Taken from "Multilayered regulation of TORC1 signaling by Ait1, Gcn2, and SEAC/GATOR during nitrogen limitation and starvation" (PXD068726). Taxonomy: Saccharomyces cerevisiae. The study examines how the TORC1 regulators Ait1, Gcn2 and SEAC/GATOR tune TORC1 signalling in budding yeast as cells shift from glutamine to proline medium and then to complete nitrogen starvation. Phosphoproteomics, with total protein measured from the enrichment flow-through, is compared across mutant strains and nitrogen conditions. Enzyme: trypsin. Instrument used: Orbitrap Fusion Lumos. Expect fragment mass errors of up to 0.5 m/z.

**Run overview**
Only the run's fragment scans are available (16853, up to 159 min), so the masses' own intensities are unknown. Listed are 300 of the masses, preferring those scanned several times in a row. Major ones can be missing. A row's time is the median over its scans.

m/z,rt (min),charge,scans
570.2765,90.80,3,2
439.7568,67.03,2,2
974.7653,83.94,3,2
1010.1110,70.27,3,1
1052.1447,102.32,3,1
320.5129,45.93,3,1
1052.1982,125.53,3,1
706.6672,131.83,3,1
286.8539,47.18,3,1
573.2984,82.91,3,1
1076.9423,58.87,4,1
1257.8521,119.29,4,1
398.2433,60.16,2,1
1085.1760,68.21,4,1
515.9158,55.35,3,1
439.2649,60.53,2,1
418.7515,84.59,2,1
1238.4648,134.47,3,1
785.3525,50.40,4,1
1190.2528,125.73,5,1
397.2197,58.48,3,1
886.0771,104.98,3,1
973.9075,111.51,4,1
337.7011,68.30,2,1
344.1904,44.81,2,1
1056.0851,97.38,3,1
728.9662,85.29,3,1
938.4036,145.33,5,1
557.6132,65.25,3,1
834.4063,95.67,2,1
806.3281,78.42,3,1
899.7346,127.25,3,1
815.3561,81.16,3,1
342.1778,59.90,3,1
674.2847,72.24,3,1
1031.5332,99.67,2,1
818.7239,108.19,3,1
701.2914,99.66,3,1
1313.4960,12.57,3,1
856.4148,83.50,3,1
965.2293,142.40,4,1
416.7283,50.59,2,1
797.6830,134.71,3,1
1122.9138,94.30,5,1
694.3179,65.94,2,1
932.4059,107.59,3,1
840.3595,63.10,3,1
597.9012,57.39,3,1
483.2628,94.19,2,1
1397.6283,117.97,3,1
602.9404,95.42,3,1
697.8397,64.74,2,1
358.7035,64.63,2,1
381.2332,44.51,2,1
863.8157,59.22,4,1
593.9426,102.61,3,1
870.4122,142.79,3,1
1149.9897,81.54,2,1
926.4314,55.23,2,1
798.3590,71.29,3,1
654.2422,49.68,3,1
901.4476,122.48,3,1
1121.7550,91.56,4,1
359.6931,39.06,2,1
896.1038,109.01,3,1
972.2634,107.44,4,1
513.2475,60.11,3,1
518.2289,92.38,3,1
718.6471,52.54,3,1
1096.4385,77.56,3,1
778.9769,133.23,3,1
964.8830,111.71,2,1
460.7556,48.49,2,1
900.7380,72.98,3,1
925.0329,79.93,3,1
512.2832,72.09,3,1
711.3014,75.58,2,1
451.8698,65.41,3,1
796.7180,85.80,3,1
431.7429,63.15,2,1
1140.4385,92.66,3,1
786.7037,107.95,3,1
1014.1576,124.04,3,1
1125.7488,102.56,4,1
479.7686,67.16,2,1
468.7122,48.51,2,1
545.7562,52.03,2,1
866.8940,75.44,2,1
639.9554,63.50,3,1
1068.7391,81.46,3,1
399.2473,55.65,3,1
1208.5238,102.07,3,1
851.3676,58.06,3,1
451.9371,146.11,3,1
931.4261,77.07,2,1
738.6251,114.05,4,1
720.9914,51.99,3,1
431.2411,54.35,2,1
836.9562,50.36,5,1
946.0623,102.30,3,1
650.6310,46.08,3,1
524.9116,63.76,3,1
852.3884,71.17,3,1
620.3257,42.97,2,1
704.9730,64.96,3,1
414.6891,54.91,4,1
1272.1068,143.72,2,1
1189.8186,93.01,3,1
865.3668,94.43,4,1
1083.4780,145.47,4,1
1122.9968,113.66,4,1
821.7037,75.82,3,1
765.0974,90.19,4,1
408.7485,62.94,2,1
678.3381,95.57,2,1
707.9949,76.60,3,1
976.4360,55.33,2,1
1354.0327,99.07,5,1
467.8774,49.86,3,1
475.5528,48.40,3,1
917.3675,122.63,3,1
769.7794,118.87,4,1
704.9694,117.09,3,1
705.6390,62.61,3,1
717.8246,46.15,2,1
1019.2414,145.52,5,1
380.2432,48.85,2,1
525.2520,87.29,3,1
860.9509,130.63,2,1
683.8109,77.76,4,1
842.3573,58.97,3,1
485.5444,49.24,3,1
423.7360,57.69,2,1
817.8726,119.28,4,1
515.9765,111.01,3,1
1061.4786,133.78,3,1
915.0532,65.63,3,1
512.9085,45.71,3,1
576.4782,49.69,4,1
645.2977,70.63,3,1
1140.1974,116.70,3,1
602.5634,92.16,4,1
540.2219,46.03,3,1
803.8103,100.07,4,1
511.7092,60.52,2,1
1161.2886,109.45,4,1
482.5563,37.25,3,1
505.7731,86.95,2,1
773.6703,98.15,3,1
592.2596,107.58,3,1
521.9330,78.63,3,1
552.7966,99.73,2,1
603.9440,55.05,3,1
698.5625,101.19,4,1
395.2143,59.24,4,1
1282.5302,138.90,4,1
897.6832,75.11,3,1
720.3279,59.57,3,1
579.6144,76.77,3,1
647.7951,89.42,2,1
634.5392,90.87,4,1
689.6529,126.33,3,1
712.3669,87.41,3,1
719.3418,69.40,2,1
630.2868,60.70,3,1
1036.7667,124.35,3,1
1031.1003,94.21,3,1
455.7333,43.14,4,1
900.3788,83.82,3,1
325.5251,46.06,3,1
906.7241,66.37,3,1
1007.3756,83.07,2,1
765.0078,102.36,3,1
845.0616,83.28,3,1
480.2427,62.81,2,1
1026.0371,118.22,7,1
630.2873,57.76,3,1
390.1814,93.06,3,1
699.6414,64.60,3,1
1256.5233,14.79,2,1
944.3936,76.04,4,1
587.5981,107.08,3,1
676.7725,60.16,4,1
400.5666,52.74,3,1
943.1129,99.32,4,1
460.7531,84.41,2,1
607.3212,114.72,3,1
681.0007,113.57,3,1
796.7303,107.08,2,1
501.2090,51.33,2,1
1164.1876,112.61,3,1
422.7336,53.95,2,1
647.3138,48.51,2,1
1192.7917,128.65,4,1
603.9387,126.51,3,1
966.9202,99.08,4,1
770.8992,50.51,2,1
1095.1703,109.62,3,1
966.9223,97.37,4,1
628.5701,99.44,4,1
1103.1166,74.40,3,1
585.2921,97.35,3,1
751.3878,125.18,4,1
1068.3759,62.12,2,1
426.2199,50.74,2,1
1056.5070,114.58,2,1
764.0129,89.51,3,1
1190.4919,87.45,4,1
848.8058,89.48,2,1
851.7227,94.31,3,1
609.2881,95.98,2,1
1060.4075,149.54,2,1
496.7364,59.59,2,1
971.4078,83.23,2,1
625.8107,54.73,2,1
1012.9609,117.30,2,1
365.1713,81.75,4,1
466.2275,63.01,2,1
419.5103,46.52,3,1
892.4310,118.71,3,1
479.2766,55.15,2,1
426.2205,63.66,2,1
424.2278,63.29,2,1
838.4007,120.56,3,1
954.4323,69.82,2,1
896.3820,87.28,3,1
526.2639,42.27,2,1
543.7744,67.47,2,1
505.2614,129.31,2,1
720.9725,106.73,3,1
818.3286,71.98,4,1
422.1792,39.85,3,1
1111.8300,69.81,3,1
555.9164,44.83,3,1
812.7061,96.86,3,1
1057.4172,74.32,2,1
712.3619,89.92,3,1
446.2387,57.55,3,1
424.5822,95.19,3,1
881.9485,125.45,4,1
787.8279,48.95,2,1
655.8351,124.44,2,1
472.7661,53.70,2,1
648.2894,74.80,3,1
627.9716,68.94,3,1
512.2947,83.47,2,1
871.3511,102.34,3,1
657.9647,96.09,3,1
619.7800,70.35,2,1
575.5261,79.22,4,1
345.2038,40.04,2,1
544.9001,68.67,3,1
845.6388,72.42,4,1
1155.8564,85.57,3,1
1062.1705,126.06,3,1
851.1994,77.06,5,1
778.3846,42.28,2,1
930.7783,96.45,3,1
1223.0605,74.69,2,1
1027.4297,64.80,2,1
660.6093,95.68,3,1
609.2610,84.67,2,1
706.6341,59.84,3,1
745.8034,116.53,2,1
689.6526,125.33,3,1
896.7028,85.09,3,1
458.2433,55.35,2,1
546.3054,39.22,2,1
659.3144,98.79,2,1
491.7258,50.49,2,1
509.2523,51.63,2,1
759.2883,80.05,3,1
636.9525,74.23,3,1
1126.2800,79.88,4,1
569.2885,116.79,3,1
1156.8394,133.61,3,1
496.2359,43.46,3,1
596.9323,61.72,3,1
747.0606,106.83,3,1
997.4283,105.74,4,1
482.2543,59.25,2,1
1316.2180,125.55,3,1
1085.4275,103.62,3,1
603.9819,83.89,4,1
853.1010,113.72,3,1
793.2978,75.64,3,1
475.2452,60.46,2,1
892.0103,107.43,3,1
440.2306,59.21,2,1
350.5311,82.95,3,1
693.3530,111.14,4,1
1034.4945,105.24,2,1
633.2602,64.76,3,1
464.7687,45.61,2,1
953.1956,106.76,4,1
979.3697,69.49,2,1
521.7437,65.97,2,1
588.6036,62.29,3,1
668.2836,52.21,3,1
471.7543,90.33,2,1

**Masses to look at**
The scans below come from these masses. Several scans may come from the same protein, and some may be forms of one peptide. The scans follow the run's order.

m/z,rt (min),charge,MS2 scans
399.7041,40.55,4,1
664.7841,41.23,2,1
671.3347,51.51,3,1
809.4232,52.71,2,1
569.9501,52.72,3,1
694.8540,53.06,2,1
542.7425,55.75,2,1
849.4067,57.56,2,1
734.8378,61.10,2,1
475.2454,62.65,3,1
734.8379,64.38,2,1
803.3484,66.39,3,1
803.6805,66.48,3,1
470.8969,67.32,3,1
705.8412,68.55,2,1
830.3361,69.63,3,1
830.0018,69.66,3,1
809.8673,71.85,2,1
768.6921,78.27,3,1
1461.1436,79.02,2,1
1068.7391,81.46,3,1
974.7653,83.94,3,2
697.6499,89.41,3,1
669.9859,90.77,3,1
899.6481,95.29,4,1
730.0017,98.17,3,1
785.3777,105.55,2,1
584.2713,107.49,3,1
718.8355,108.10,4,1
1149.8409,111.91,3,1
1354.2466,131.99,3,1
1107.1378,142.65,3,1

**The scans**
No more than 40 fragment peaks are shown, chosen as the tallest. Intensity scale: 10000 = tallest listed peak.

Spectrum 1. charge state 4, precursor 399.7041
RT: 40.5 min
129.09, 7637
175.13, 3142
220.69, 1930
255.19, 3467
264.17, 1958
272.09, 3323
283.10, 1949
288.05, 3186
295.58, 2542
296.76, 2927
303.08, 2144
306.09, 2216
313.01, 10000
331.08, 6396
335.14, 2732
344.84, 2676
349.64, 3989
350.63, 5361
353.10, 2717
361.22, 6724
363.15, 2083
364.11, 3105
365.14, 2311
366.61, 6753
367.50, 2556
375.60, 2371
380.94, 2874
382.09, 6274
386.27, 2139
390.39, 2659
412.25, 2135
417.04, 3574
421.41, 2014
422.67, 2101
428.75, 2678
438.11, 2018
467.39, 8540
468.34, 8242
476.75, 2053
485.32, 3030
Peak assignments:
y1 or b2 175.13
y2 or b3 331.08
y6^2+ 361.22
precursor-H3PO4^4+ 375.60
y3-H2O 412.25
y10^3+ or b11^3+ 422.67
b7^2+ or b8-H3PO4^2+ 438.11
Peptide call: SSRHPET(ph)PPPVRR
ID confidence: 85%
Also possible: S(ph)SRHPETPPPVRR, 5%; SS(ph)RHPETPPPVRR, 5%
The peaks do not settle the modification site.
Source protein: ATPase histone chaperone YTA7 (YTA7, P40340)

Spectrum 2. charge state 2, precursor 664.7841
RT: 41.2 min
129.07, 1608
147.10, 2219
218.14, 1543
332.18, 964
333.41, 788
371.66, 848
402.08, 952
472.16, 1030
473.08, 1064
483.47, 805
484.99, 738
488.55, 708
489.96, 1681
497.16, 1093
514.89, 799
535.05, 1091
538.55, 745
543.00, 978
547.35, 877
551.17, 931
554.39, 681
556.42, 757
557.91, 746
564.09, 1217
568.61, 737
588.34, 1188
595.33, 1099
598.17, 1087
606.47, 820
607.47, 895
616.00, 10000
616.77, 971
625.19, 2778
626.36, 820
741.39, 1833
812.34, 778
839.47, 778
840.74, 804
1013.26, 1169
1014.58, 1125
Peak assignments:
a1 or y1-H2O 129.07
y1 147.10
y2 218.14
y3 332.18
y5-H2O 472.16
b5-H3PO4 497.16
b11-H3PO4^2+ 543.00
b10^2+ 556.42
y6-NH3 588.34
b5 595.33
precursor-H3PO4^2+ 616.00
b7-H3PO4 741.39
b8-H3PO4 812.34
b7 839.47
Peptide call: RGS(ph)DVEDASNAK
ID confidence: 99%
Source protein: ATPase histone chaperone YTA7 (YTA7, P40340)

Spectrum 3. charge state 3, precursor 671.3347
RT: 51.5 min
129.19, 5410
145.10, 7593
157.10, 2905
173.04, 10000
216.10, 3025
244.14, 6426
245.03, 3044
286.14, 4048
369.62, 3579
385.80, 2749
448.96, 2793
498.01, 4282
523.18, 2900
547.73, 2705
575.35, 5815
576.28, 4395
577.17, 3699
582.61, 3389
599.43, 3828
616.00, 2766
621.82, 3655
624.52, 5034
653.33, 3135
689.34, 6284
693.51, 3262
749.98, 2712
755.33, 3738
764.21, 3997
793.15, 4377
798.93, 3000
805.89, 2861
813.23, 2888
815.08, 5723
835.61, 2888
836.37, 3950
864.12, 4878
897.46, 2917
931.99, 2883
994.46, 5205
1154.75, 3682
Peak assignments:
a2 145.10
y3-H3PO4^2+ 157.10
b2 173.04
y2 244.14
b3 286.14
y11-H3PO4^3+ 385.80
y9-H3PO4^2+ 448.96
y9^2+ 498.01
y15^2+ 813.23
y16-H3PO4^2+ 815.08
y16^2+ 864.12
y8 897.46
y9 994.46
Peptide call: TAITASSKEEPSAARTS(ph)PK
ID confidence: 80%
Also possible: TAITASSKEEPSAART(ph)SPK, 10%
The peaks do not settle the modification site.
Source protein: Coronin-like protein (CRN1, Q06440)

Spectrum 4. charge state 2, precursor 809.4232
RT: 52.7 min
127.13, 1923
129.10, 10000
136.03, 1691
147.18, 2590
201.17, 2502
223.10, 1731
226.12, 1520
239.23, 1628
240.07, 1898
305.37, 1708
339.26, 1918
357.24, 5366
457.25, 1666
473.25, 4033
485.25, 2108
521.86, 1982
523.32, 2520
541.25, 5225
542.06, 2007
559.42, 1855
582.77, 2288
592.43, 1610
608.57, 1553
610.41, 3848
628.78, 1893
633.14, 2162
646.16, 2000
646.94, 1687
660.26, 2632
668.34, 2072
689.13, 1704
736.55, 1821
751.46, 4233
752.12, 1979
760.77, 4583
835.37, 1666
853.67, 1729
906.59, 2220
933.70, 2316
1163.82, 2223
Peak assignments:
y1-H2O 129.10
y1 147.18
a2 201.17
b3-H2O or y3-H2O 339.26
y3 or b3 357.24
a4 457.25
b4 485.25
y5-H2O 523.32
y5 541.25
y5 isotope 542.06
y6-H3PO4 610.41
b6-NH3 668.34
precursor-H3PO4^2+ 760.77
y8-H3PO4 835.37
y9-H3PO4 906.59
Peptide call: EVKQEAPKS(ph)PSPLK
ID confidence: 85%
Also possible: EVKQEAPKSPS(ph)PLK, 10%
The peaks do not settle the modification site.
Source protein: Coronin-like protein (CRN1, Q06440)

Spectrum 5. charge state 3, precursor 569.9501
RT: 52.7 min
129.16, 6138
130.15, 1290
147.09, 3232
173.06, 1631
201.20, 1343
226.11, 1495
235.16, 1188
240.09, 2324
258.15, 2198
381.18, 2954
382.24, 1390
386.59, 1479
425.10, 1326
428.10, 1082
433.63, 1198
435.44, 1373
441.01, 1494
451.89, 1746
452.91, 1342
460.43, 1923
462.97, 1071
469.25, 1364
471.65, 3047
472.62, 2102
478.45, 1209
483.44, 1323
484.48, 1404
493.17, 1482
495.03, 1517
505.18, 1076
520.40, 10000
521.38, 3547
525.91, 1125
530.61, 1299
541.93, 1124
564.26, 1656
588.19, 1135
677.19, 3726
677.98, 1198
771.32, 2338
Peak assignments:
y1-H2O 129.16
y1 147.09
b2-H2O 240.09
b2 258.15
y3-H2O 425.10
y7^2+ 435.44
b8^2+ 469.25
b12^3+ or y12-H2O^3+ 478.45
b4 483.44
y12^3+ 484.48
y11^2+ or y12-H3PO4^2+ 677.19
Peptide call: EQPKVEKPISES(ph)EK
ID confidence: 70%
Also possible: EQPKVEKPIS(ph)ESEK, 25%
The peaks do not settle the modification site.
Source protein: Coronin-like protein (CRN1, Q06440)

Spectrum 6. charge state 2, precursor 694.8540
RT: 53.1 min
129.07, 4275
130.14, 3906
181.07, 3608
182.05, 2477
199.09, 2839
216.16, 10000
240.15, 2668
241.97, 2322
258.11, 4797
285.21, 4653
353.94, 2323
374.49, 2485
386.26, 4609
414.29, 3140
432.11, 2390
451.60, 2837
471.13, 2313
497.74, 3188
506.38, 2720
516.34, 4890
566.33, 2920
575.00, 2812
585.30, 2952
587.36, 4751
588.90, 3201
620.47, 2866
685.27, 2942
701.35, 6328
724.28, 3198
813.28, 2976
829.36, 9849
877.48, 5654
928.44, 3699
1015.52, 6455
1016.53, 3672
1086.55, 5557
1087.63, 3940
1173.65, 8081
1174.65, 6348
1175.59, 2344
Peak assignments:
b2-NH3 199.09
b2 216.16
b3-H2O 285.21
y4 516.34
y5 587.36
y6 701.35
y7 829.36
y8 928.44
y9 1015.52
y9 isotope 1016.53
y10 1086.55
y10 isotope 1087.63
y11 1173.65
y11 isotope 1174.65
Peptide call: SQSASVQNANNLR
ID confidence: 99%
Source protein: Glutamine sensor PIB2 (PIB2, P53191)

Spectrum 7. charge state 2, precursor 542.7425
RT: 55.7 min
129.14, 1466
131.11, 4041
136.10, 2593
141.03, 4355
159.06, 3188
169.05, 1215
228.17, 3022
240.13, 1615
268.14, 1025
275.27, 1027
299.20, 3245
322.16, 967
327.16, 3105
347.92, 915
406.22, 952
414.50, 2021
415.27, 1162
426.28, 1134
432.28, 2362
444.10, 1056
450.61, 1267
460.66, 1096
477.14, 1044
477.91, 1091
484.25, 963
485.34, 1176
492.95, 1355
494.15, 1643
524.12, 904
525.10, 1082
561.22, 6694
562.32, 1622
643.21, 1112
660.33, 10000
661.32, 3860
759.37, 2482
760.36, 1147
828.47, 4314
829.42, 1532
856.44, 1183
Peak assignments:
a2 131.11
b2-H2O 141.03
b2 159.06
b3-H3PO4 228.17
b4-H3PO4 327.16
b5-H3PO4 426.28
y3 432.28
b5 524.12
y4 561.22
y4 isotope 562.32
y5 660.33
y5 isotope 661.32
y6 759.37
y6 isotope 760.36
y7-H3PO4 828.47
y7-H3PO4 isotope 829.42
Peptide call: SAS(ph)VVERQE
ID confidence: 98%
Source protein: tRNA-dihydrouridine(20a/20b) synthase [NAD(P)+] (DUS4, Q06063)

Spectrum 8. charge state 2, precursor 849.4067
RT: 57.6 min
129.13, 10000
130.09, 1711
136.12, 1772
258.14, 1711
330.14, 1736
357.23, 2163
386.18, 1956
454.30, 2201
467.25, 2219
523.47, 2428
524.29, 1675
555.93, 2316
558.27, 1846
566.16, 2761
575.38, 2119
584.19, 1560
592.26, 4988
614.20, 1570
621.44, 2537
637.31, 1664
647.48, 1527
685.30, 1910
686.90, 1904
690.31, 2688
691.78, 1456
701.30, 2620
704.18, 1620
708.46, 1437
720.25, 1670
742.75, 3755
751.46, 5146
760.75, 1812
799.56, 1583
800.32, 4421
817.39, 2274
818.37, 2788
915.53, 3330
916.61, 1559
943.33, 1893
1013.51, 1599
Peak assignments:
y1-H2O 129.13
b3 or y3 357.23
b4-H2O 467.25
y5-H3PO4 523.47
y10-H3PO4^2+ 558.27
b5 614.20
y5 621.44
b6 685.30
y6-H3PO4 690.31
precursor-H3PO4^2+ 800.32
y7-H3PO4 818.37
y8-H3PO4 915.53
y8-H3PO4 isotope 916.61
y8 1013.51
Peptide call: EVKQEAPKS(ph)PS(ph)PLK
ID confidence: 99%
Source protein: Coronin-like protein (CRN1, Q06440)

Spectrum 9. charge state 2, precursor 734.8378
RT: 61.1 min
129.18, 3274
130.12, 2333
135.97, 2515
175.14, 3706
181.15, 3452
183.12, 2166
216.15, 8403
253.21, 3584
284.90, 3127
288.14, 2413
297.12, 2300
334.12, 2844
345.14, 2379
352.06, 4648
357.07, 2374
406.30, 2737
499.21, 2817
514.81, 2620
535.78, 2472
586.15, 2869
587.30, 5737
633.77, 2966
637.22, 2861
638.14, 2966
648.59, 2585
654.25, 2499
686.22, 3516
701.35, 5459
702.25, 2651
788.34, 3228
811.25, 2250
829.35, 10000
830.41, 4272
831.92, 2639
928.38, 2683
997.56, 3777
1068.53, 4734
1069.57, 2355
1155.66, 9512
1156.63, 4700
Compared with scan 6, this peptide measures about 79.97 Da heavier. Recurring here: scan 6's b2, y5, y6, y7 and y8.
Peak assignments:
y1 175.14
b2 216.15
y2 288.14
b4-NH3 357.07
y4-NH3 or y9-H3PO4^2+ 499.21
y5 587.30
precursor-H3PO4^2+ 686.22
y6 701.35
y6 isotope 702.25
y7 829.35
y7 isotope 830.41
y8 928.38
y9-H3PO4 997.56
y10-H3PO4 1068.53
y10-H3PO4 isotope 1069.57
y11-H3PO4 1155.66
y11-H3PO4 isotope 1156.63
Peptide call: SQSAS(ph)VQNANNLR
ID confidence: 50%
Also possible: SQS(ph)ASVQNANNLR, 45%
The peaks do not settle the modification site.
Source protein: Glutamine sensor PIB2 (PIB2, P53191)

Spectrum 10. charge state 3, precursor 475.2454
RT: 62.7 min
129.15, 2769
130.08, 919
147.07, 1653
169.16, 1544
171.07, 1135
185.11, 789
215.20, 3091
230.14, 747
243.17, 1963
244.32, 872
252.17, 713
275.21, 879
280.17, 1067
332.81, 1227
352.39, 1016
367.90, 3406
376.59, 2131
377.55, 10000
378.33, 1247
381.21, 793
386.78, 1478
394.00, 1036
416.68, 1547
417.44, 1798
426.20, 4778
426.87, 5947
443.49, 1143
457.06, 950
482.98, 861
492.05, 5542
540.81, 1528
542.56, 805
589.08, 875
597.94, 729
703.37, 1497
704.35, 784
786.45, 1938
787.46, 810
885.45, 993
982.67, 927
Peak assignments:
y1-H2O 129.15
y1 147.07
a2 215.20
b2 243.17
y2 275.21
y6^2+ or b6-H2O^2+ 352.39
y7-H3PO4^2+ 394.00
y8^2+ or y9-H3PO4^2+ 492.05
y9^2+ 540.81
y10-H3PO4^2+ 542.56
y6 703.37
y6 isotope 704.35
y7-H3PO4 786.45
y7-H3PO4 isotope 787.46
y8-H3PO4 885.45
Peptide call: IETPVT(ph)PTETKK
ID confidence: 95%
Source protein: Coronin-like protein (CRN1, Q06440)

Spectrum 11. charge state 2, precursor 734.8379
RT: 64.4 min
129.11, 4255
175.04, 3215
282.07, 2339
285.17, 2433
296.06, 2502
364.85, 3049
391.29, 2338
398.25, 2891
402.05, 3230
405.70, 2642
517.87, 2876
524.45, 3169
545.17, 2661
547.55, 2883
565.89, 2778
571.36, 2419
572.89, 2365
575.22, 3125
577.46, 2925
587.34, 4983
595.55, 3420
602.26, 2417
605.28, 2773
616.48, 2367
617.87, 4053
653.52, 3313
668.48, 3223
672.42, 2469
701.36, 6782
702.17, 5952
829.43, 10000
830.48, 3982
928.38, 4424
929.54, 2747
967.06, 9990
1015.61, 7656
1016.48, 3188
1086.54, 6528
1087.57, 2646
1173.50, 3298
Relative to scan 6, the neutral mass is about 79.97 Da heavier. Shared peaks include scan 6's y5, y6, y7, y8, y9, y10 and y11. Shifted by that mass: scan 6's b2 to 296.06.
Peak assignments:
y1 175.04
b3-H3PO4 285.17
b2 296.06
y3 402.05
y5 587.34
y6 701.36
y7 829.43
y7 isotope 830.48
y8 928.38
y8 isotope 929.54
y9 1015.61
y9 isotope 1016.48
y10 1086.54
y10 isotope 1087.57
y11 1173.50
Peptide call: S(ph)QSASVQNANNLR
ID confidence: 99%
Source protein: Glutamine sensor PIB2 (PIB2, P53191)

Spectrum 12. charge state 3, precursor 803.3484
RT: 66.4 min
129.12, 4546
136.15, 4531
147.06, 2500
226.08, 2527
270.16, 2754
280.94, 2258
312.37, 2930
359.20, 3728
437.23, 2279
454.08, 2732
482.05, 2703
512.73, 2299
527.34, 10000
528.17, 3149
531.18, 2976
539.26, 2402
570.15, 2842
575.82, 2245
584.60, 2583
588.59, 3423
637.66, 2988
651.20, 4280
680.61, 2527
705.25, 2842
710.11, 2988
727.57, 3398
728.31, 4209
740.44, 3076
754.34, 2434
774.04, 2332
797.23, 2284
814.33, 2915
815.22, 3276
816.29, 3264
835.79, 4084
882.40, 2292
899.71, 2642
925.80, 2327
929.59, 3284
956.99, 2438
Peak assignments:
y3 359.20
y5 527.34
y5 isotope 528.17
y7 727.57
b7 728.31
y8 814.33
b8 815.22
b17-H3PO4^2+ 835.79
y17-H2O^2+ 882.40
Peptide call: SDESAHTSSS(ph)PEANNSSLPASPR
ID confidence: 55%
Also possible: SDESAHTSSSPEANNS(ph)SLPASPR, 10%; S(ph)DESAHTSSSPEANNSSLPASPR, 10%; SDESAHTSS(ph)SPEANNSSLPASPR, 10%
The peaks do not settle the modification site.
Source protein: Vacuole transporter chaperone complex subunit 5 (VTC5, P38966), if the peptide is right

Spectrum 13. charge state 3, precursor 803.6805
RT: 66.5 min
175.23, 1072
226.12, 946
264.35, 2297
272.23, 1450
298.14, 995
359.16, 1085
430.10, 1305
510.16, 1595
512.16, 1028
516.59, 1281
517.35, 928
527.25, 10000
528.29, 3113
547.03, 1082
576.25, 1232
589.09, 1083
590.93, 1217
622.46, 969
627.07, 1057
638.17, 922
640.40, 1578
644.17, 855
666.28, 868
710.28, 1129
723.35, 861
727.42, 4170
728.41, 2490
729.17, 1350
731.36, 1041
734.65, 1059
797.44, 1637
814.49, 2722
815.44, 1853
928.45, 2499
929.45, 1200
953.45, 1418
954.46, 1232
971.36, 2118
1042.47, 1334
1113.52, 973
Peak assignments:
y1 175.23
y5^2+ 264.35
y2 272.23
y3 359.16
y4 430.10
y5 527.25
y5 isotope 528.29
b6 627.07
y6 640.40
b7-H2O or y7-NH3 710.28
y7 727.42
y8 814.49
y9 928.45
y9 isotope 929.45
b10-H3PO4 971.36
y10 1042.47
y11 1113.52
Peptide call: SDESAHTSSS(ph)PEANNSSLPASPR via the M+1 peak
ID confidence: 75%
Also possible: SDESAHTSS(ph)SPEANNSSLPASPR via the M+1 peak, 15%
The peaks do not settle the modification site.
Source protein: Vacuole transporter chaperone complex subunit 5 (VTC5, P38966)

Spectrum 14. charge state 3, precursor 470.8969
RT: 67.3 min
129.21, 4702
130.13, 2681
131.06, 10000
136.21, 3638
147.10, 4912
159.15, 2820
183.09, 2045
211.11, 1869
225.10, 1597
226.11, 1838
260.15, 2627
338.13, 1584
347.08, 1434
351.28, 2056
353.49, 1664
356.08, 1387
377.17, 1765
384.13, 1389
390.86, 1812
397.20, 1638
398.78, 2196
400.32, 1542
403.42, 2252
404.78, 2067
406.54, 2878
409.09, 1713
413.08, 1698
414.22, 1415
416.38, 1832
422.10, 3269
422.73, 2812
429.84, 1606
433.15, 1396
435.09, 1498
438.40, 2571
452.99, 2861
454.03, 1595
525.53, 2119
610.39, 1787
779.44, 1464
Peak assignments:
y1-H2O 129.21
a2 131.06
y1 147.10
b2 159.15
y2 260.15
b9-H3PO4^2+ 409.09
b4 or y7^2+ 413.08
precursor-H3PO4^3+ 438.40
y5 610.39
Peptide call: SAS(ph)SSSTINHVLK
ID confidence: 40%
Also possible: S(ph)ASSSSTINHVLK, 15%; SASS(ph)SSTINHVLK, 15%; SASSS(ph)STINHVLK, 5%
The peaks do not settle the modification site.
Source protein: Coronin-like protein (CRN1, Q06440), if the peptide is right

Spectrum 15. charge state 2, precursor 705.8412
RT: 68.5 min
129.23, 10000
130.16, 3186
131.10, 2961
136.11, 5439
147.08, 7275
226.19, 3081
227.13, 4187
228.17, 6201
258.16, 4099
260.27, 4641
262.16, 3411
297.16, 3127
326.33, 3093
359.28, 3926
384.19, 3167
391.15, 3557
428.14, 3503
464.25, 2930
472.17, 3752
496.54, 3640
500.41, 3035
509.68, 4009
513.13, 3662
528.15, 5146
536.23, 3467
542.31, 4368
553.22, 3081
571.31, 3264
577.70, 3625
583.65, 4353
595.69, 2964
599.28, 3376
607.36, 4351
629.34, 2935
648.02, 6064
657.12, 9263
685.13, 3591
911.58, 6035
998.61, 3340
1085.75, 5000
Peak assignments:
y1-H2O 129.23
y1 147.08
b3-H3PO4 228.17
y2 260.27
b3 326.33
y3 359.28
y4 496.54
precursor-H3PO4^2+ 657.12
y8 911.58
y9 998.61
y10 1085.75
Peptide call: SAS(ph)SSSTINHVLK
ID confidence: 75%
Also possible: S(ph)ASSSSTINHVLK, 20%
The peaks do not settle the modification site.
Source protein: Coronin-like protein (CRN1, Q06440)

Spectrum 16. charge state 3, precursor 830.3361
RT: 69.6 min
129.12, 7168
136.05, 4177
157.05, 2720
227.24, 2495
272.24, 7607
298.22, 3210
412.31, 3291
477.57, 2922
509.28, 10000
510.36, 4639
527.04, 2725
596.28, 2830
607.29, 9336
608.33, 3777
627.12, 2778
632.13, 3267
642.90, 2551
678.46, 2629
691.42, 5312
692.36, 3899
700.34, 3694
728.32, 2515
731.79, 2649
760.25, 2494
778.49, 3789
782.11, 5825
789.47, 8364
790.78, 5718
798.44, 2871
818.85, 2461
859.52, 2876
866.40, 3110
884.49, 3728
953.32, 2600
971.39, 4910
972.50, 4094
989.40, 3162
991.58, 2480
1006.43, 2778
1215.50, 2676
Peak assignments:
y1-H2O 157.05
y2 272.24
y4-H3PO4 412.31
y5-H3PO4 509.28
y5 607.29
b6 627.12
b7 728.32
y7-H3PO4 789.47
b10-H2O 971.39
b10 989.40
b12 1215.50
Peptide call: SDESAHTSSSPEANNSS(ph)LPAS(ph)PR via the M+1 peak
ID confidence: 60%
Also possible: SDESAHTSSSPEANNS(ph)SLPAS(ph)PR via the M+1 peak, 25%
The peaks do not settle the modification site.
Source protein: Vacuole transporter chaperone complex subunit 5 (VTC5, P38966)

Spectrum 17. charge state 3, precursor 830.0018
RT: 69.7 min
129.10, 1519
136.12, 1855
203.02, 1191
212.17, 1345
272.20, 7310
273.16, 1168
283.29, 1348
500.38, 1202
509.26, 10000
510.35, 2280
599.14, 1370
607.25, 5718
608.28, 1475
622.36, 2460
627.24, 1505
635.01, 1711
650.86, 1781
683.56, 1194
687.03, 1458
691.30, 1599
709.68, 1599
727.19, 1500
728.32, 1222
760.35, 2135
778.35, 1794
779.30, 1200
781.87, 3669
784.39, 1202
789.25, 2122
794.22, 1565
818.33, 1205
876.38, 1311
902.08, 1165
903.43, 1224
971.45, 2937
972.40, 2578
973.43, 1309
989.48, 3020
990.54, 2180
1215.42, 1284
Peak assignments:
b2 203.02
y2 272.20
y5-H3PO4 509.26
y5 607.25
y6-H3PO4 622.36
b6 627.24
b13-H2O^2+ 635.01
y14^2+ 794.22
y8-H3PO4 876.38
b10-H2O 971.45
b10 989.48
b10 isotope 990.54
b12 1215.42
Peptide call: SDESAHTSSSPEANNSS(ph)LPAS(ph)PR
ID confidence: 55%
Also possible: SDESAHTSSSPEANNS(ph)SLPAS(ph)PR, 40%
The peaks do not settle the modification site.
Source protein: Vacuole transporter chaperone complex subunit 5 (VTC5, P38966)

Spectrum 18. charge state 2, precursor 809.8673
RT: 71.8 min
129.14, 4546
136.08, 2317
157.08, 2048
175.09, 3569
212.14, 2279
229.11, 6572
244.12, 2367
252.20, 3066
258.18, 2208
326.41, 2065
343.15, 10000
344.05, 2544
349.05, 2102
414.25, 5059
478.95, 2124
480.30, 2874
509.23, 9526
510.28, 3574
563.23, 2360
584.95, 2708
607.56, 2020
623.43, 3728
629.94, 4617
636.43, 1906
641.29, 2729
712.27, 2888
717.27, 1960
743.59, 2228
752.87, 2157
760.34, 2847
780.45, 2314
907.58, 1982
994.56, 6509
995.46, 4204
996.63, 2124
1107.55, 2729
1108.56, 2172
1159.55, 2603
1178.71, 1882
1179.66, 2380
Peak assignments:
y1-H2O 157.08
y1 175.09
b2-NH3 212.14
b2 229.11
b3 or y3 343.15
b4 414.25
y5-H3PO4 or b5-H2O 509.23
y6-H3PO4 623.43
y11-H2O^2+ or b11-H2O^2+ 629.94
y13^2+ 752.87
y7-H3PO4 760.34
y8-H3PO4 907.58
y9-H3PO4 994.56
y9-H3PO4 isotope 995.46
y10-H3PO4 1107.55
y10-H3PO4 isotope 1108.56
y11-H3PO4 1178.71
Peptide call: NNNALSFHNPS(ph)PAR
ID confidence: 99%
Source protein: ATPase histone chaperone YTA7 (YTA7, P40340)

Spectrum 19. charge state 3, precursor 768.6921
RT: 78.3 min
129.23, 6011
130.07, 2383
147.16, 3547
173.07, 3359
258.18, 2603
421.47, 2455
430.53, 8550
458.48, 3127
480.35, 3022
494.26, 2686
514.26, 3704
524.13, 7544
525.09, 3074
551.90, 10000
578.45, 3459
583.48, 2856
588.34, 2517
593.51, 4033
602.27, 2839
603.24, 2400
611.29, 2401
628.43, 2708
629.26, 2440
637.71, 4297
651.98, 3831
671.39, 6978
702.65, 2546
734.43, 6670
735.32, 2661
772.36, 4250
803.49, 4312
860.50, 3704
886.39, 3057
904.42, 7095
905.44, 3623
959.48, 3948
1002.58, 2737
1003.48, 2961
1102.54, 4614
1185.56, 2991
Peak assignments:
y1 147.16
b8^2+ 430.53
b10^2+ 494.26
b5 514.26
b11^2+ 551.90
b12^2+ or y10^2+ 602.27
b13^2+ 651.98
b14^2+ 702.65
y6 734.43
y6 isotope 735.32
b7 772.36
y7-H3PO4 803.49
y8-H3PO4 or y17-H3PO4^2+ 904.42
y8 1002.58
y9-H3PO4 1003.48
b11 1102.54
b12-H2O or y10-NH3 1185.56
Peptide call: GRKGDEESGADTVTS(ph)PITFEK
ID confidence: 95%
Source protein: Glutamine sensor PIB2 (PIB2, P53191)

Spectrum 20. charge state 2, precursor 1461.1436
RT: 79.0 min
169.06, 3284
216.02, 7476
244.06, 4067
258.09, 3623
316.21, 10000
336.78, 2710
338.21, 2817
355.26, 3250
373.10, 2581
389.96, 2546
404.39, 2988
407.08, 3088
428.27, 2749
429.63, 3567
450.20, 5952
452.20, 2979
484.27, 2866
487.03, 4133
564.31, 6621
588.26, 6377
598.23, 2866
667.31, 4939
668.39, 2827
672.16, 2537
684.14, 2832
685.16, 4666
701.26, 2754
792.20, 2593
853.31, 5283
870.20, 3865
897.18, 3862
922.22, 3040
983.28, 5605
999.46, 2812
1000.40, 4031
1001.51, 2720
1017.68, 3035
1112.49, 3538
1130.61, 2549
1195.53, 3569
Peak assignments:
b2 216.02
y3-NH3 373.10
y3 389.96
y5 564.31
b5 588.26
b6-H2O 684.14
y7 792.20
b8-NH3 853.31
b8 870.20
b9-H2O 999.46
b9-NH3 1000.40
b9-NH3 isotope 1001.51
b9 or y19-H2O^2+ 1017.68
b10-H2O 1112.49
b10 1130.61
Peptide call: SQDQENPAFLPGTNNNSNSNNNSSNEK
ID confidence: 90%
Source protein: Signal recognition particle subunit SEC65 (SEC65, P29478)

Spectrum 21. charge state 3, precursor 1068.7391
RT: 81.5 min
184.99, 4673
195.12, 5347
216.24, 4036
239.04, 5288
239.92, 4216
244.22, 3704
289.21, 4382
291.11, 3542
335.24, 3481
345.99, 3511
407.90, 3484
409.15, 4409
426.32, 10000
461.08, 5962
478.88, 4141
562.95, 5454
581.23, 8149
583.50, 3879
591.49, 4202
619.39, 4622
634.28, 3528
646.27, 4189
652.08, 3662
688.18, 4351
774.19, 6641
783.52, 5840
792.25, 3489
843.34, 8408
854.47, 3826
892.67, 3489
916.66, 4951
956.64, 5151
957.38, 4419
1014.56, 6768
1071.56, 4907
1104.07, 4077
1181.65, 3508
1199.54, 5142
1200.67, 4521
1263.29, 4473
Peak assignments:
b2 239.04
y2 289.21
b5^2+ 291.11
y3 426.32
b5 581.23
y6 774.19
y7-H3PO4 843.34
y10-H3PO4 1199.54
y10-H3PO4 isotope 1200.67
Peptide call: HTNVEGYDDDDDDDANDENLS(ph)SNFHNR via the M+1 peak
ID confidence: 55%
Also possible: HTNVEGYDDDDDDDANDENLSS(ph)NFHNR via the M+1 peak, 25%
The peaks do not settle the modification site.
Source protein: Protein MTL1 (MTL1, P53214)

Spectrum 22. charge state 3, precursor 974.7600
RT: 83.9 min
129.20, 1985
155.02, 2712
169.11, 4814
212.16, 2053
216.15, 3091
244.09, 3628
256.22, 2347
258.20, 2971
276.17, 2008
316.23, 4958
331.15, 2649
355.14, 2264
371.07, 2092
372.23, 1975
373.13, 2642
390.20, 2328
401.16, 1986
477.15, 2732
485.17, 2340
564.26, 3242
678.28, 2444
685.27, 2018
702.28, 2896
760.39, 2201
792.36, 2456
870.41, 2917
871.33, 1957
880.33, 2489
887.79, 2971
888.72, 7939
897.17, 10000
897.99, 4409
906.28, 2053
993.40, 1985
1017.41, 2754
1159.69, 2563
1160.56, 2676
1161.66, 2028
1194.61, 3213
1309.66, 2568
Relative to scan 20, the neutral mass is about 0.99 Da heavier. The peaks in common include scan 20's b2, b8, y3, y5 and y7.
Peak assignments:
y1-H2O 129.20
b2 216.15
y2-H2O 258.20
y2 276.17
b3 331.15
y3-NH3 373.13
y3 390.20
y4 477.15
y5 564.26
y6 678.28
b6-NH3 685.27
b6 702.28
y14-H2O^2+ 760.39
y7 792.36
b8 870.41
b8 isotope 871.33
y17^2+ 897.17
y8 906.28
y9 993.40
b9 1017.41
y11 1194.61
y12 1309.66
Peptide call: SQDQENPAFLPGTNNN(deam)SNSNNNSSNEK
ID confidence: 60%
Also possible: SQDQENPAFLPGTN(deam)NNSNSNNNSSNEK, 15%; SQDQENPAFLPGTNN(deam)NSNSNNNSSNEK, 15%; SQDQENPAFLPGTNNNSN(deam)SNNNSSNEK, 5%
The peaks do not settle the modification site.
Source protein: Signal recognition particle subunit SEC65 (SEC65, P29478)

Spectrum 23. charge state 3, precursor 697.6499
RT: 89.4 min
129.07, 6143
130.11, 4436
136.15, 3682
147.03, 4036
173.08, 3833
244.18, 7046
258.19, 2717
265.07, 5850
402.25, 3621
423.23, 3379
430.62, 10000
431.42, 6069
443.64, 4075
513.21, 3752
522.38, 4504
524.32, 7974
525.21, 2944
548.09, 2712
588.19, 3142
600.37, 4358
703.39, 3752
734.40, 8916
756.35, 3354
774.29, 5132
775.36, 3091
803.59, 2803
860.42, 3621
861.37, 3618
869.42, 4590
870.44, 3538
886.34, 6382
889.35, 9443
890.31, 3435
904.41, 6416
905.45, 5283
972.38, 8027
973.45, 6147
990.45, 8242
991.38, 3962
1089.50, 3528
Relative to scan 19, this peptide measures about 213.13 Da lighter. The peaks in common include scan 19's y1 and y6. Shifted by that mass: scan 19's b11 to 889.35 (b9 here).
Peak assignments:
y1 147.03
y2-H2O 258.19
y3 423.23
y4 524.32
y4 isotope 525.21
b7 703.39
y6 734.40
b8-H2O 756.35
b8 774.29
b8 isotope 775.36
y7-H3PO4 803.59
b9 889.35
b9 isotope 890.31
y8-H3PO4 or y17-H3PO4^2+ 904.41
b10 990.45
b10 isotope 991.38
b11 1089.50
Peptide call: KGDEESGADTVTS(ph)PITFEK
ID confidence: 95%
Source protein: Glutamine sensor PIB2 (PIB2, P53191)

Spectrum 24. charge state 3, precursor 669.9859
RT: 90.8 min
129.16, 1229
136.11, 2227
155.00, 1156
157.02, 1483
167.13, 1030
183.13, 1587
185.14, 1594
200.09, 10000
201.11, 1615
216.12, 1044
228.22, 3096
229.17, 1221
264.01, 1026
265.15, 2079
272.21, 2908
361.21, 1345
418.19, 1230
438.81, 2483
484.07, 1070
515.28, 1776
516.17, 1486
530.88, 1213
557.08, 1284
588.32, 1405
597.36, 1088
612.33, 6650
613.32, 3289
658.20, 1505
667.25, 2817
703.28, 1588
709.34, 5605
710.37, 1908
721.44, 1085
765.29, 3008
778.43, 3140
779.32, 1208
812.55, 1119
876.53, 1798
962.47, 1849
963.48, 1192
Peak assignments: none
Peptide call: no peptide assigned

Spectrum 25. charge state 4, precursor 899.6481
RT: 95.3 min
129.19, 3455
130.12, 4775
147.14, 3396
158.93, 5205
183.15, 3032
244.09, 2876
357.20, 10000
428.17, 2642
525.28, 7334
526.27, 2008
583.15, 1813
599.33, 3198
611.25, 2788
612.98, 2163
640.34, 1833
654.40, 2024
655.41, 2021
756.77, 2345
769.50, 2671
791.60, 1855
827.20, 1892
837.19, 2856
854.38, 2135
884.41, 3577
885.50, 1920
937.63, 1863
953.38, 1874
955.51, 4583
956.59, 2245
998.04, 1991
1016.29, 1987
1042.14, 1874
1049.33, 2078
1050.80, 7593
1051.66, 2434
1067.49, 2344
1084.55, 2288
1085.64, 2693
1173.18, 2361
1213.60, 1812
Peak assignments:
y1-H2O 129.19
y1-NH3 130.12
y1 147.14
imm. W 158.93
y3 357.20
y5 525.28
y5 isotope 526.27
b5 611.25
b16^3+ 612.98
y6 654.40
y7 769.50
b7 854.38
y8 884.41
y8 isotope 885.50
b8 953.38
y9 955.51
y9 isotope 956.59
y19^2+ 1050.80
b9 1067.49
y10 1084.55
y11 1213.60
Peptide call: KSS(ph)DIDQVNNAEDPSRDTSGWEEADDEPAPIK
ID confidence: 50%
Also possible: KS(ph)SDIDQVNNAEDPSRDTSGWEEADDEPAPIK, 50%
The peaks do not settle the modification site.
Source protein: Coronin-like protein (CRN1, Q06440)

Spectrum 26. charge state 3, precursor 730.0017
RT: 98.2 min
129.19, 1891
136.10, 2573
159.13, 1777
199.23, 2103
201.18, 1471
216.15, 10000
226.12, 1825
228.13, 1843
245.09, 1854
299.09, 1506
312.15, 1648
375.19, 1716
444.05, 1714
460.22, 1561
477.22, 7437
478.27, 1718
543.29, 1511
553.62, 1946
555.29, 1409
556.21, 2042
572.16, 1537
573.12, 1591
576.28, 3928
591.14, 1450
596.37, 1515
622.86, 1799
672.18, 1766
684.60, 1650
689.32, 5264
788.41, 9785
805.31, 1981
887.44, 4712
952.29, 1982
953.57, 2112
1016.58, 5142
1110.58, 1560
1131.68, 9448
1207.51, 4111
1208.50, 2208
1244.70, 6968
Peak assignments:
imm. Y 136.10
b2 216.15
y4^2+ 245.09
b3-H2O 312.15
y3 375.19
b4-NH3 460.22
b4 477.22
b4 isotope 478.27
y10^2+ 556.21
y7 805.31
y8 952.29
y10 1110.58
y11 1207.51
y11 isotope 1208.50
Peptide call: NTNFYNQVPSAFSDNNNNK
ID confidence: 90%
Source protein: ATPase histone chaperone YTA7 (YTA7, P40340)

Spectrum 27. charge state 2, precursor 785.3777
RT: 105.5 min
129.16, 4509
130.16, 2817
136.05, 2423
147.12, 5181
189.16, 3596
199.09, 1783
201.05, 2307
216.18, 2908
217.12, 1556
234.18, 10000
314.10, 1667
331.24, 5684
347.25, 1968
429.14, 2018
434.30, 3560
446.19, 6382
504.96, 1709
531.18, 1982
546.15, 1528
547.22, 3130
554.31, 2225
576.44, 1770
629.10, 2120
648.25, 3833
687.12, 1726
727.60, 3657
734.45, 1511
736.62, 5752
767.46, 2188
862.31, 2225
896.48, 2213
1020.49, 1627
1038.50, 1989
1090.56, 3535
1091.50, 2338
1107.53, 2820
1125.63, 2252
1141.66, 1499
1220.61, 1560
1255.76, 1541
Peak assignments:
y1-H2O 129.16
y1 147.12
y2-H2O 216.18
y2 234.18
b3-H3PO4 331.24
y3 347.25
b3 429.14
y4 434.30
b4-H3PO4 446.19
y9-H2O^2+ 504.96
y5 547.22
y6 648.25
precursor-H3PO4^2+ 736.62
y7-H2O 767.46
y8-NH3 896.48
b9-H3PO4 1038.50
b10-H3PO4 1125.63
y10 1141.66
y11 1255.76
Peptide call: S(ph)FNDLQHTLSLSK
ID confidence: 99%
Source protein: Vacuole transporter chaperone complex subunit 5 (VTC5, P38966)

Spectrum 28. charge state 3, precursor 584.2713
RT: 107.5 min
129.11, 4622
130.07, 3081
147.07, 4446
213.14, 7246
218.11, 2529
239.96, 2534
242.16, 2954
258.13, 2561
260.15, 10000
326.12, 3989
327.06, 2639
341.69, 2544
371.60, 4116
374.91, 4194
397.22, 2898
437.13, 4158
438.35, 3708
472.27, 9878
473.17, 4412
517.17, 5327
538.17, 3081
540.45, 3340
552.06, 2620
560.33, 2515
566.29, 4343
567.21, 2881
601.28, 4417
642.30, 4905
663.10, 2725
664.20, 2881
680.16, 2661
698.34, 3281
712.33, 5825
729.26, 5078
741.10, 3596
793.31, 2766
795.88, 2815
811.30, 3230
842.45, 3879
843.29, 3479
Peak assignments:
y1-H2O 129.11
y1 147.07
y2-H2O 242.16
b2 258.13
y2 260.15
b5^2+ 341.69
y4 472.27
precursor-H3PO4^3+ 552.06
y5 601.28
b5-H2O or y11^2+ 664.20
b6-H3PO4 or y12-H3PO4^2+ 698.34
y6 729.26
y13^2+ 811.30
y7 842.45
Peptide call: EQS(ph)QENILQEPDLK
ID confidence: 99%
Source protein: ATPase histone chaperone YTA7 (YTA7, P40340)

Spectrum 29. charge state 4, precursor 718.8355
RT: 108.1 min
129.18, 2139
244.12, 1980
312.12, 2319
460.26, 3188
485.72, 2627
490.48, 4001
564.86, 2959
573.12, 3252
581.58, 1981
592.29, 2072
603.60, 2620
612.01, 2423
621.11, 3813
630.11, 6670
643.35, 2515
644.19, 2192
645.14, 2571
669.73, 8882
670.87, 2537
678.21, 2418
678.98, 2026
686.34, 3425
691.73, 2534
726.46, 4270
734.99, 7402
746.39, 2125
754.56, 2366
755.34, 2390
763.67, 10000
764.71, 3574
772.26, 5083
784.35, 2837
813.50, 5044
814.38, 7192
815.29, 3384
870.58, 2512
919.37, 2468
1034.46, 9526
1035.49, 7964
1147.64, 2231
Peak assignments:
a2 244.12
b7^2+ 460.26
y14-H3PO4^3+ or y13^3+ 490.48
y10^2+ 564.86
y12-H3PO4^2+ 630.11
b5 643.35
y13-H3PO4^2+ 686.34
y14-H3PO4^2+ or y13^2+ 734.99
b6-NH3 755.34
y15-H3PO4^2+ 763.67
b6 772.26
y14^2+ 784.35
y17-H3PO4^2+ 870.58
b7 or y17^2+ 919.37
b8 1034.46
b8 isotope 1035.49
b9 1147.64
Peptide call: DRLEEEFDLTGPINNS(ph)QGSVDSGRR via the M+1 peak
ID confidence: 35%
Also possible: DRLEEEFDLTGPINNSQGS(ph)VDSGRR via the M+1 peak, 30%; DRLEEEFDLTGPINNSQGSVDS(ph)GRR via the M+1 peak, 20%
The peaks do not settle the modification site.
Source protein: Vacuole transporter chaperone complex subunit 5 (VTC5, P38966)

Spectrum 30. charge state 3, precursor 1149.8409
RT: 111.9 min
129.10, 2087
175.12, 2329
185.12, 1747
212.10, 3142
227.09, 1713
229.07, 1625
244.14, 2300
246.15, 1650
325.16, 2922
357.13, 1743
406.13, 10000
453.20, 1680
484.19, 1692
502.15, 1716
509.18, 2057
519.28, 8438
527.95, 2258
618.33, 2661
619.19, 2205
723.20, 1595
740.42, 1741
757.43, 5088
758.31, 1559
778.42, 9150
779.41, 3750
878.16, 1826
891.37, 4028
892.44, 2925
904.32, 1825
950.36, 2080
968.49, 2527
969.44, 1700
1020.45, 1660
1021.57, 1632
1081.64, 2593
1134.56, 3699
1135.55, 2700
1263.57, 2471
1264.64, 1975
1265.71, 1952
Peak assignments:
y1 175.12
y2-NH3 229.07
y2 246.15
b3 357.13
y3 406.13
b4-NH3 453.20
y4 519.28
y5 618.33
b7-NH3 740.42
b7 757.43
b7 isotope 758.31
y6 778.42
y6 isotope 779.41
y7 891.37
y7 isotope 892.44
b9 968.49
b9 isotope 969.44
y8 1020.45
b10 1081.64
y9 1134.56
y9 isotope 1135.55
y10 1263.57
y10 isotope 1264.64
Peptide call: KNNLSAEPNLTTSS(ph)ADDTDEENELC(cam)VIC(cam)AR via the M+1 peak
ID confidence: 25%
Also possible: KNNLSAEPNLTTS(ph)SADDTDEENELC(cam)VIC(cam)AR via the M+1 peak, 20%; KNNLSAEPNLTTSSADDT(ph)DEENELC(cam)VIC(cam)AR via the M+1 peak, 20%; KNNLSAEPNLT(ph)TSSADDTDEENELC(cam)VIC(cam)AR via the M+1 peak, 15%
The peaks do not settle the modification site.
Source protein: E3 ubiquitin-protein ligase HEL2 (HEL2, Q05580), if the peptide is right

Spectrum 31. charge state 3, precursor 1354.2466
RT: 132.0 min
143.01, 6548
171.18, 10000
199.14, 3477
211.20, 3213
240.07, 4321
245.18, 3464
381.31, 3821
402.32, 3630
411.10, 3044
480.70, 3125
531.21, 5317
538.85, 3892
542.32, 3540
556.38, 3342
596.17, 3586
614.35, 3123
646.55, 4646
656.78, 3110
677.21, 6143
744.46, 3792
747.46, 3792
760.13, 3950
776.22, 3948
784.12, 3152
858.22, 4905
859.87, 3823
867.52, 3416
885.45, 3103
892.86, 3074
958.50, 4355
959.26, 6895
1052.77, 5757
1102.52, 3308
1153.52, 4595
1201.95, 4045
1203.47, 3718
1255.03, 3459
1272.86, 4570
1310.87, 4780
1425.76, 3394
Peak assignments: none
Peptide call: no confident match

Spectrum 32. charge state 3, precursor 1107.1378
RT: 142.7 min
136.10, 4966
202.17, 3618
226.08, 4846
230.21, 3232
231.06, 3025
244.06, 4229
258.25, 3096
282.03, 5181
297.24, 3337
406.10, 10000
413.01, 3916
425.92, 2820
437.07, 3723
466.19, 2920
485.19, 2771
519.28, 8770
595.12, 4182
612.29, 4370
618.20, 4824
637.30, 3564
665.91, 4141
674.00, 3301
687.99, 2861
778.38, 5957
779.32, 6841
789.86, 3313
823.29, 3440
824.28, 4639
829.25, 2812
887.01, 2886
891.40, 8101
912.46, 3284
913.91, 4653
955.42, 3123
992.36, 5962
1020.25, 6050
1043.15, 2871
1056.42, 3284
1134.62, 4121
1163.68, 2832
Peak assignments:
a2 202.17
b2 230.21
y3 406.10
y4 519.28
b6-H3PO4 612.29
y5 618.20
y11-H2O^2+ 687.99
y6 778.38
b15-H2O^2+ 789.86
b8-H3PO4 823.29
y7 891.40
y16^2+ 955.42
y8 1020.25
y9 1134.62
Peptide call: N(deam)NLS(ph)AEPNLTTSSADDTDEENELC(cam)VIC(cam)AR
ID confidence: 45%
Also possible: NN(deam)LS(ph)AEPNLTTSSADDTDEENELC(cam)VIC(cam)AR, 40%
Source protein: E3 ubiquitin-protein ligase HEL2 (HEL2, Q05580)

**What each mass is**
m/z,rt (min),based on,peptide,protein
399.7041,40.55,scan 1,SSRHPET(ph)PPPVRR (site uncertain),YTA7
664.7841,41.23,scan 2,RGS(ph)DVEDASNAK,YTA7
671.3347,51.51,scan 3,TAITASSKEEPSAARTS(ph)PK (site uncertain),CRN1
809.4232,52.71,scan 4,EVKQEAPKS(ph)PSPLK (site uncertain),CRN1
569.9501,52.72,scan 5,EQPKVEKPISES(ph)EK (site uncertain),CRN1
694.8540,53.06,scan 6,SQSASVQNANNLR,PIB2
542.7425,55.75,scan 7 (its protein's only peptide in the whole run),SAS(ph)VVERQE,DUS4 (rests on one peptide)
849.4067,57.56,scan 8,EVKQEAPKS(ph)PS(ph)PLK,CRN1
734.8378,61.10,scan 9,SQSAS(ph)VQNANNLR (site uncertain),PIB2
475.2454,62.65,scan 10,IETPVT(ph)PTETKK,CRN1
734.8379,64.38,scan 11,S(ph)QSASVQNANNLR,PIB2
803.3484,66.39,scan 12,SDESAHTSSS(ph)PEANNSSLPASPR (uncertain),"VTC5, if the peptide is right"
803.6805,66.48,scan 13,SDESAHTSSS(ph)PEANNSSLPASPR via the M+1 peak (site uncertain),VTC5
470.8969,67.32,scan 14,SAS(ph)SSSTINHVLK (only a guess),"CRN1, if the peptide is right"
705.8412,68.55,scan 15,SAS(ph)SSSTINHVLK (site uncertain),CRN1
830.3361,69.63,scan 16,SDESAHTSSSPEANNSS(ph)LPAS(ph)PR via the M+1 peak (site uncertain),VTC5
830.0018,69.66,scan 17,SDESAHTSSSPEANNSS(ph)LPAS(ph)PR (site uncertain),VTC5
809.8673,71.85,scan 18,NNNALSFHNPS(ph)PAR,YTA7
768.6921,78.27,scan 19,GRKGDEESGADTVTS(ph)PITFEK,PIB2
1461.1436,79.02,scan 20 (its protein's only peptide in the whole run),SQDQENPAFLPGTNNNSNSNNNSSNEK,SEC65 (rests on one peptide)
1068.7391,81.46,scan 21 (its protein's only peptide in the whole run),HTNVEGYDDDDDDDANDENLS(ph)SNFHNR via the M+1 peak (site uncertain),MTL1 (rests on one peptide)
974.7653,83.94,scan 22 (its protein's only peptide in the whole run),SQDQENPAFLPGTNNN(deam)SNSNNNSSNEK (site uncertain),SEC65 (rests on one peptide)
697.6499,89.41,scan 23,KGDEESGADTVTS(ph)PITFEK,PIB2
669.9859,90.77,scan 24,unknown,-
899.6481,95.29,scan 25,KSS(ph)DIDQVNNAEDPSRDTSGWEEADDEPAPIK (site uncertain),CRN1
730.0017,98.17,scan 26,NTNFYNQVPSAFSDNNNNK,YTA7
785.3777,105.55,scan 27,S(ph)FNDLQHTLSLSK,VTC5
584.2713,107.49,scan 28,EQS(ph)QENILQEPDLK,YTA7
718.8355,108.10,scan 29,DRLEEEFDLTGPINNS(ph)QGSVDSGRR via the M+1 peak (site uncertain),VTC5
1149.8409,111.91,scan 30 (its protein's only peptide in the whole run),KNNLSAEPNLTTSS(ph)ADDTDEENELC(cam)VIC(cam)AR via the M+1 peak (only a guess),"HEL2, if the peptide is right (rests on one peptide)"
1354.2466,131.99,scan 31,unknown,-
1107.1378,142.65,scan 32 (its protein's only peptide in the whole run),N(deam)NLS(ph)AEPNLTTSSADDTDEENELC(cam)VIC(cam)AR (uncertain),HEL2 (rests on one peptide)

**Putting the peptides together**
- Scans 1, 2, 18, 26 and 28: 5 peptides of ATPase histone chaperone YTA7 (YTA7, P40340). These scans cover residues 9-20, 206-218, 294-307, 344-362 and 1140-1153 of its 1379 residues.
- Scans 3, 4, 5, 8, 10, 15 and 25: 6 peptides of Coronin-like protein (CRN1, Q06440). These scans cover residues 432-472, 483-526 and 585-603 of its 651 residues. Scan 14 may belong here too.
- Scans 6, 9, 11, 19 and 23: 3 peptides of Glutamine sensor PIB2 (PIB2, P53191). These scans cover residues 39-59 and 377-389 of its 635 residues.
- Scans 13, 16, 17, 27 and 29: 3 peptides of Vacuole transporter chaperone complex subunit 5 (VTC5, P38966). These scans cover residues 218-240, 327-339 and 591-615 of its 869 residues. Scan 12 may belong here too.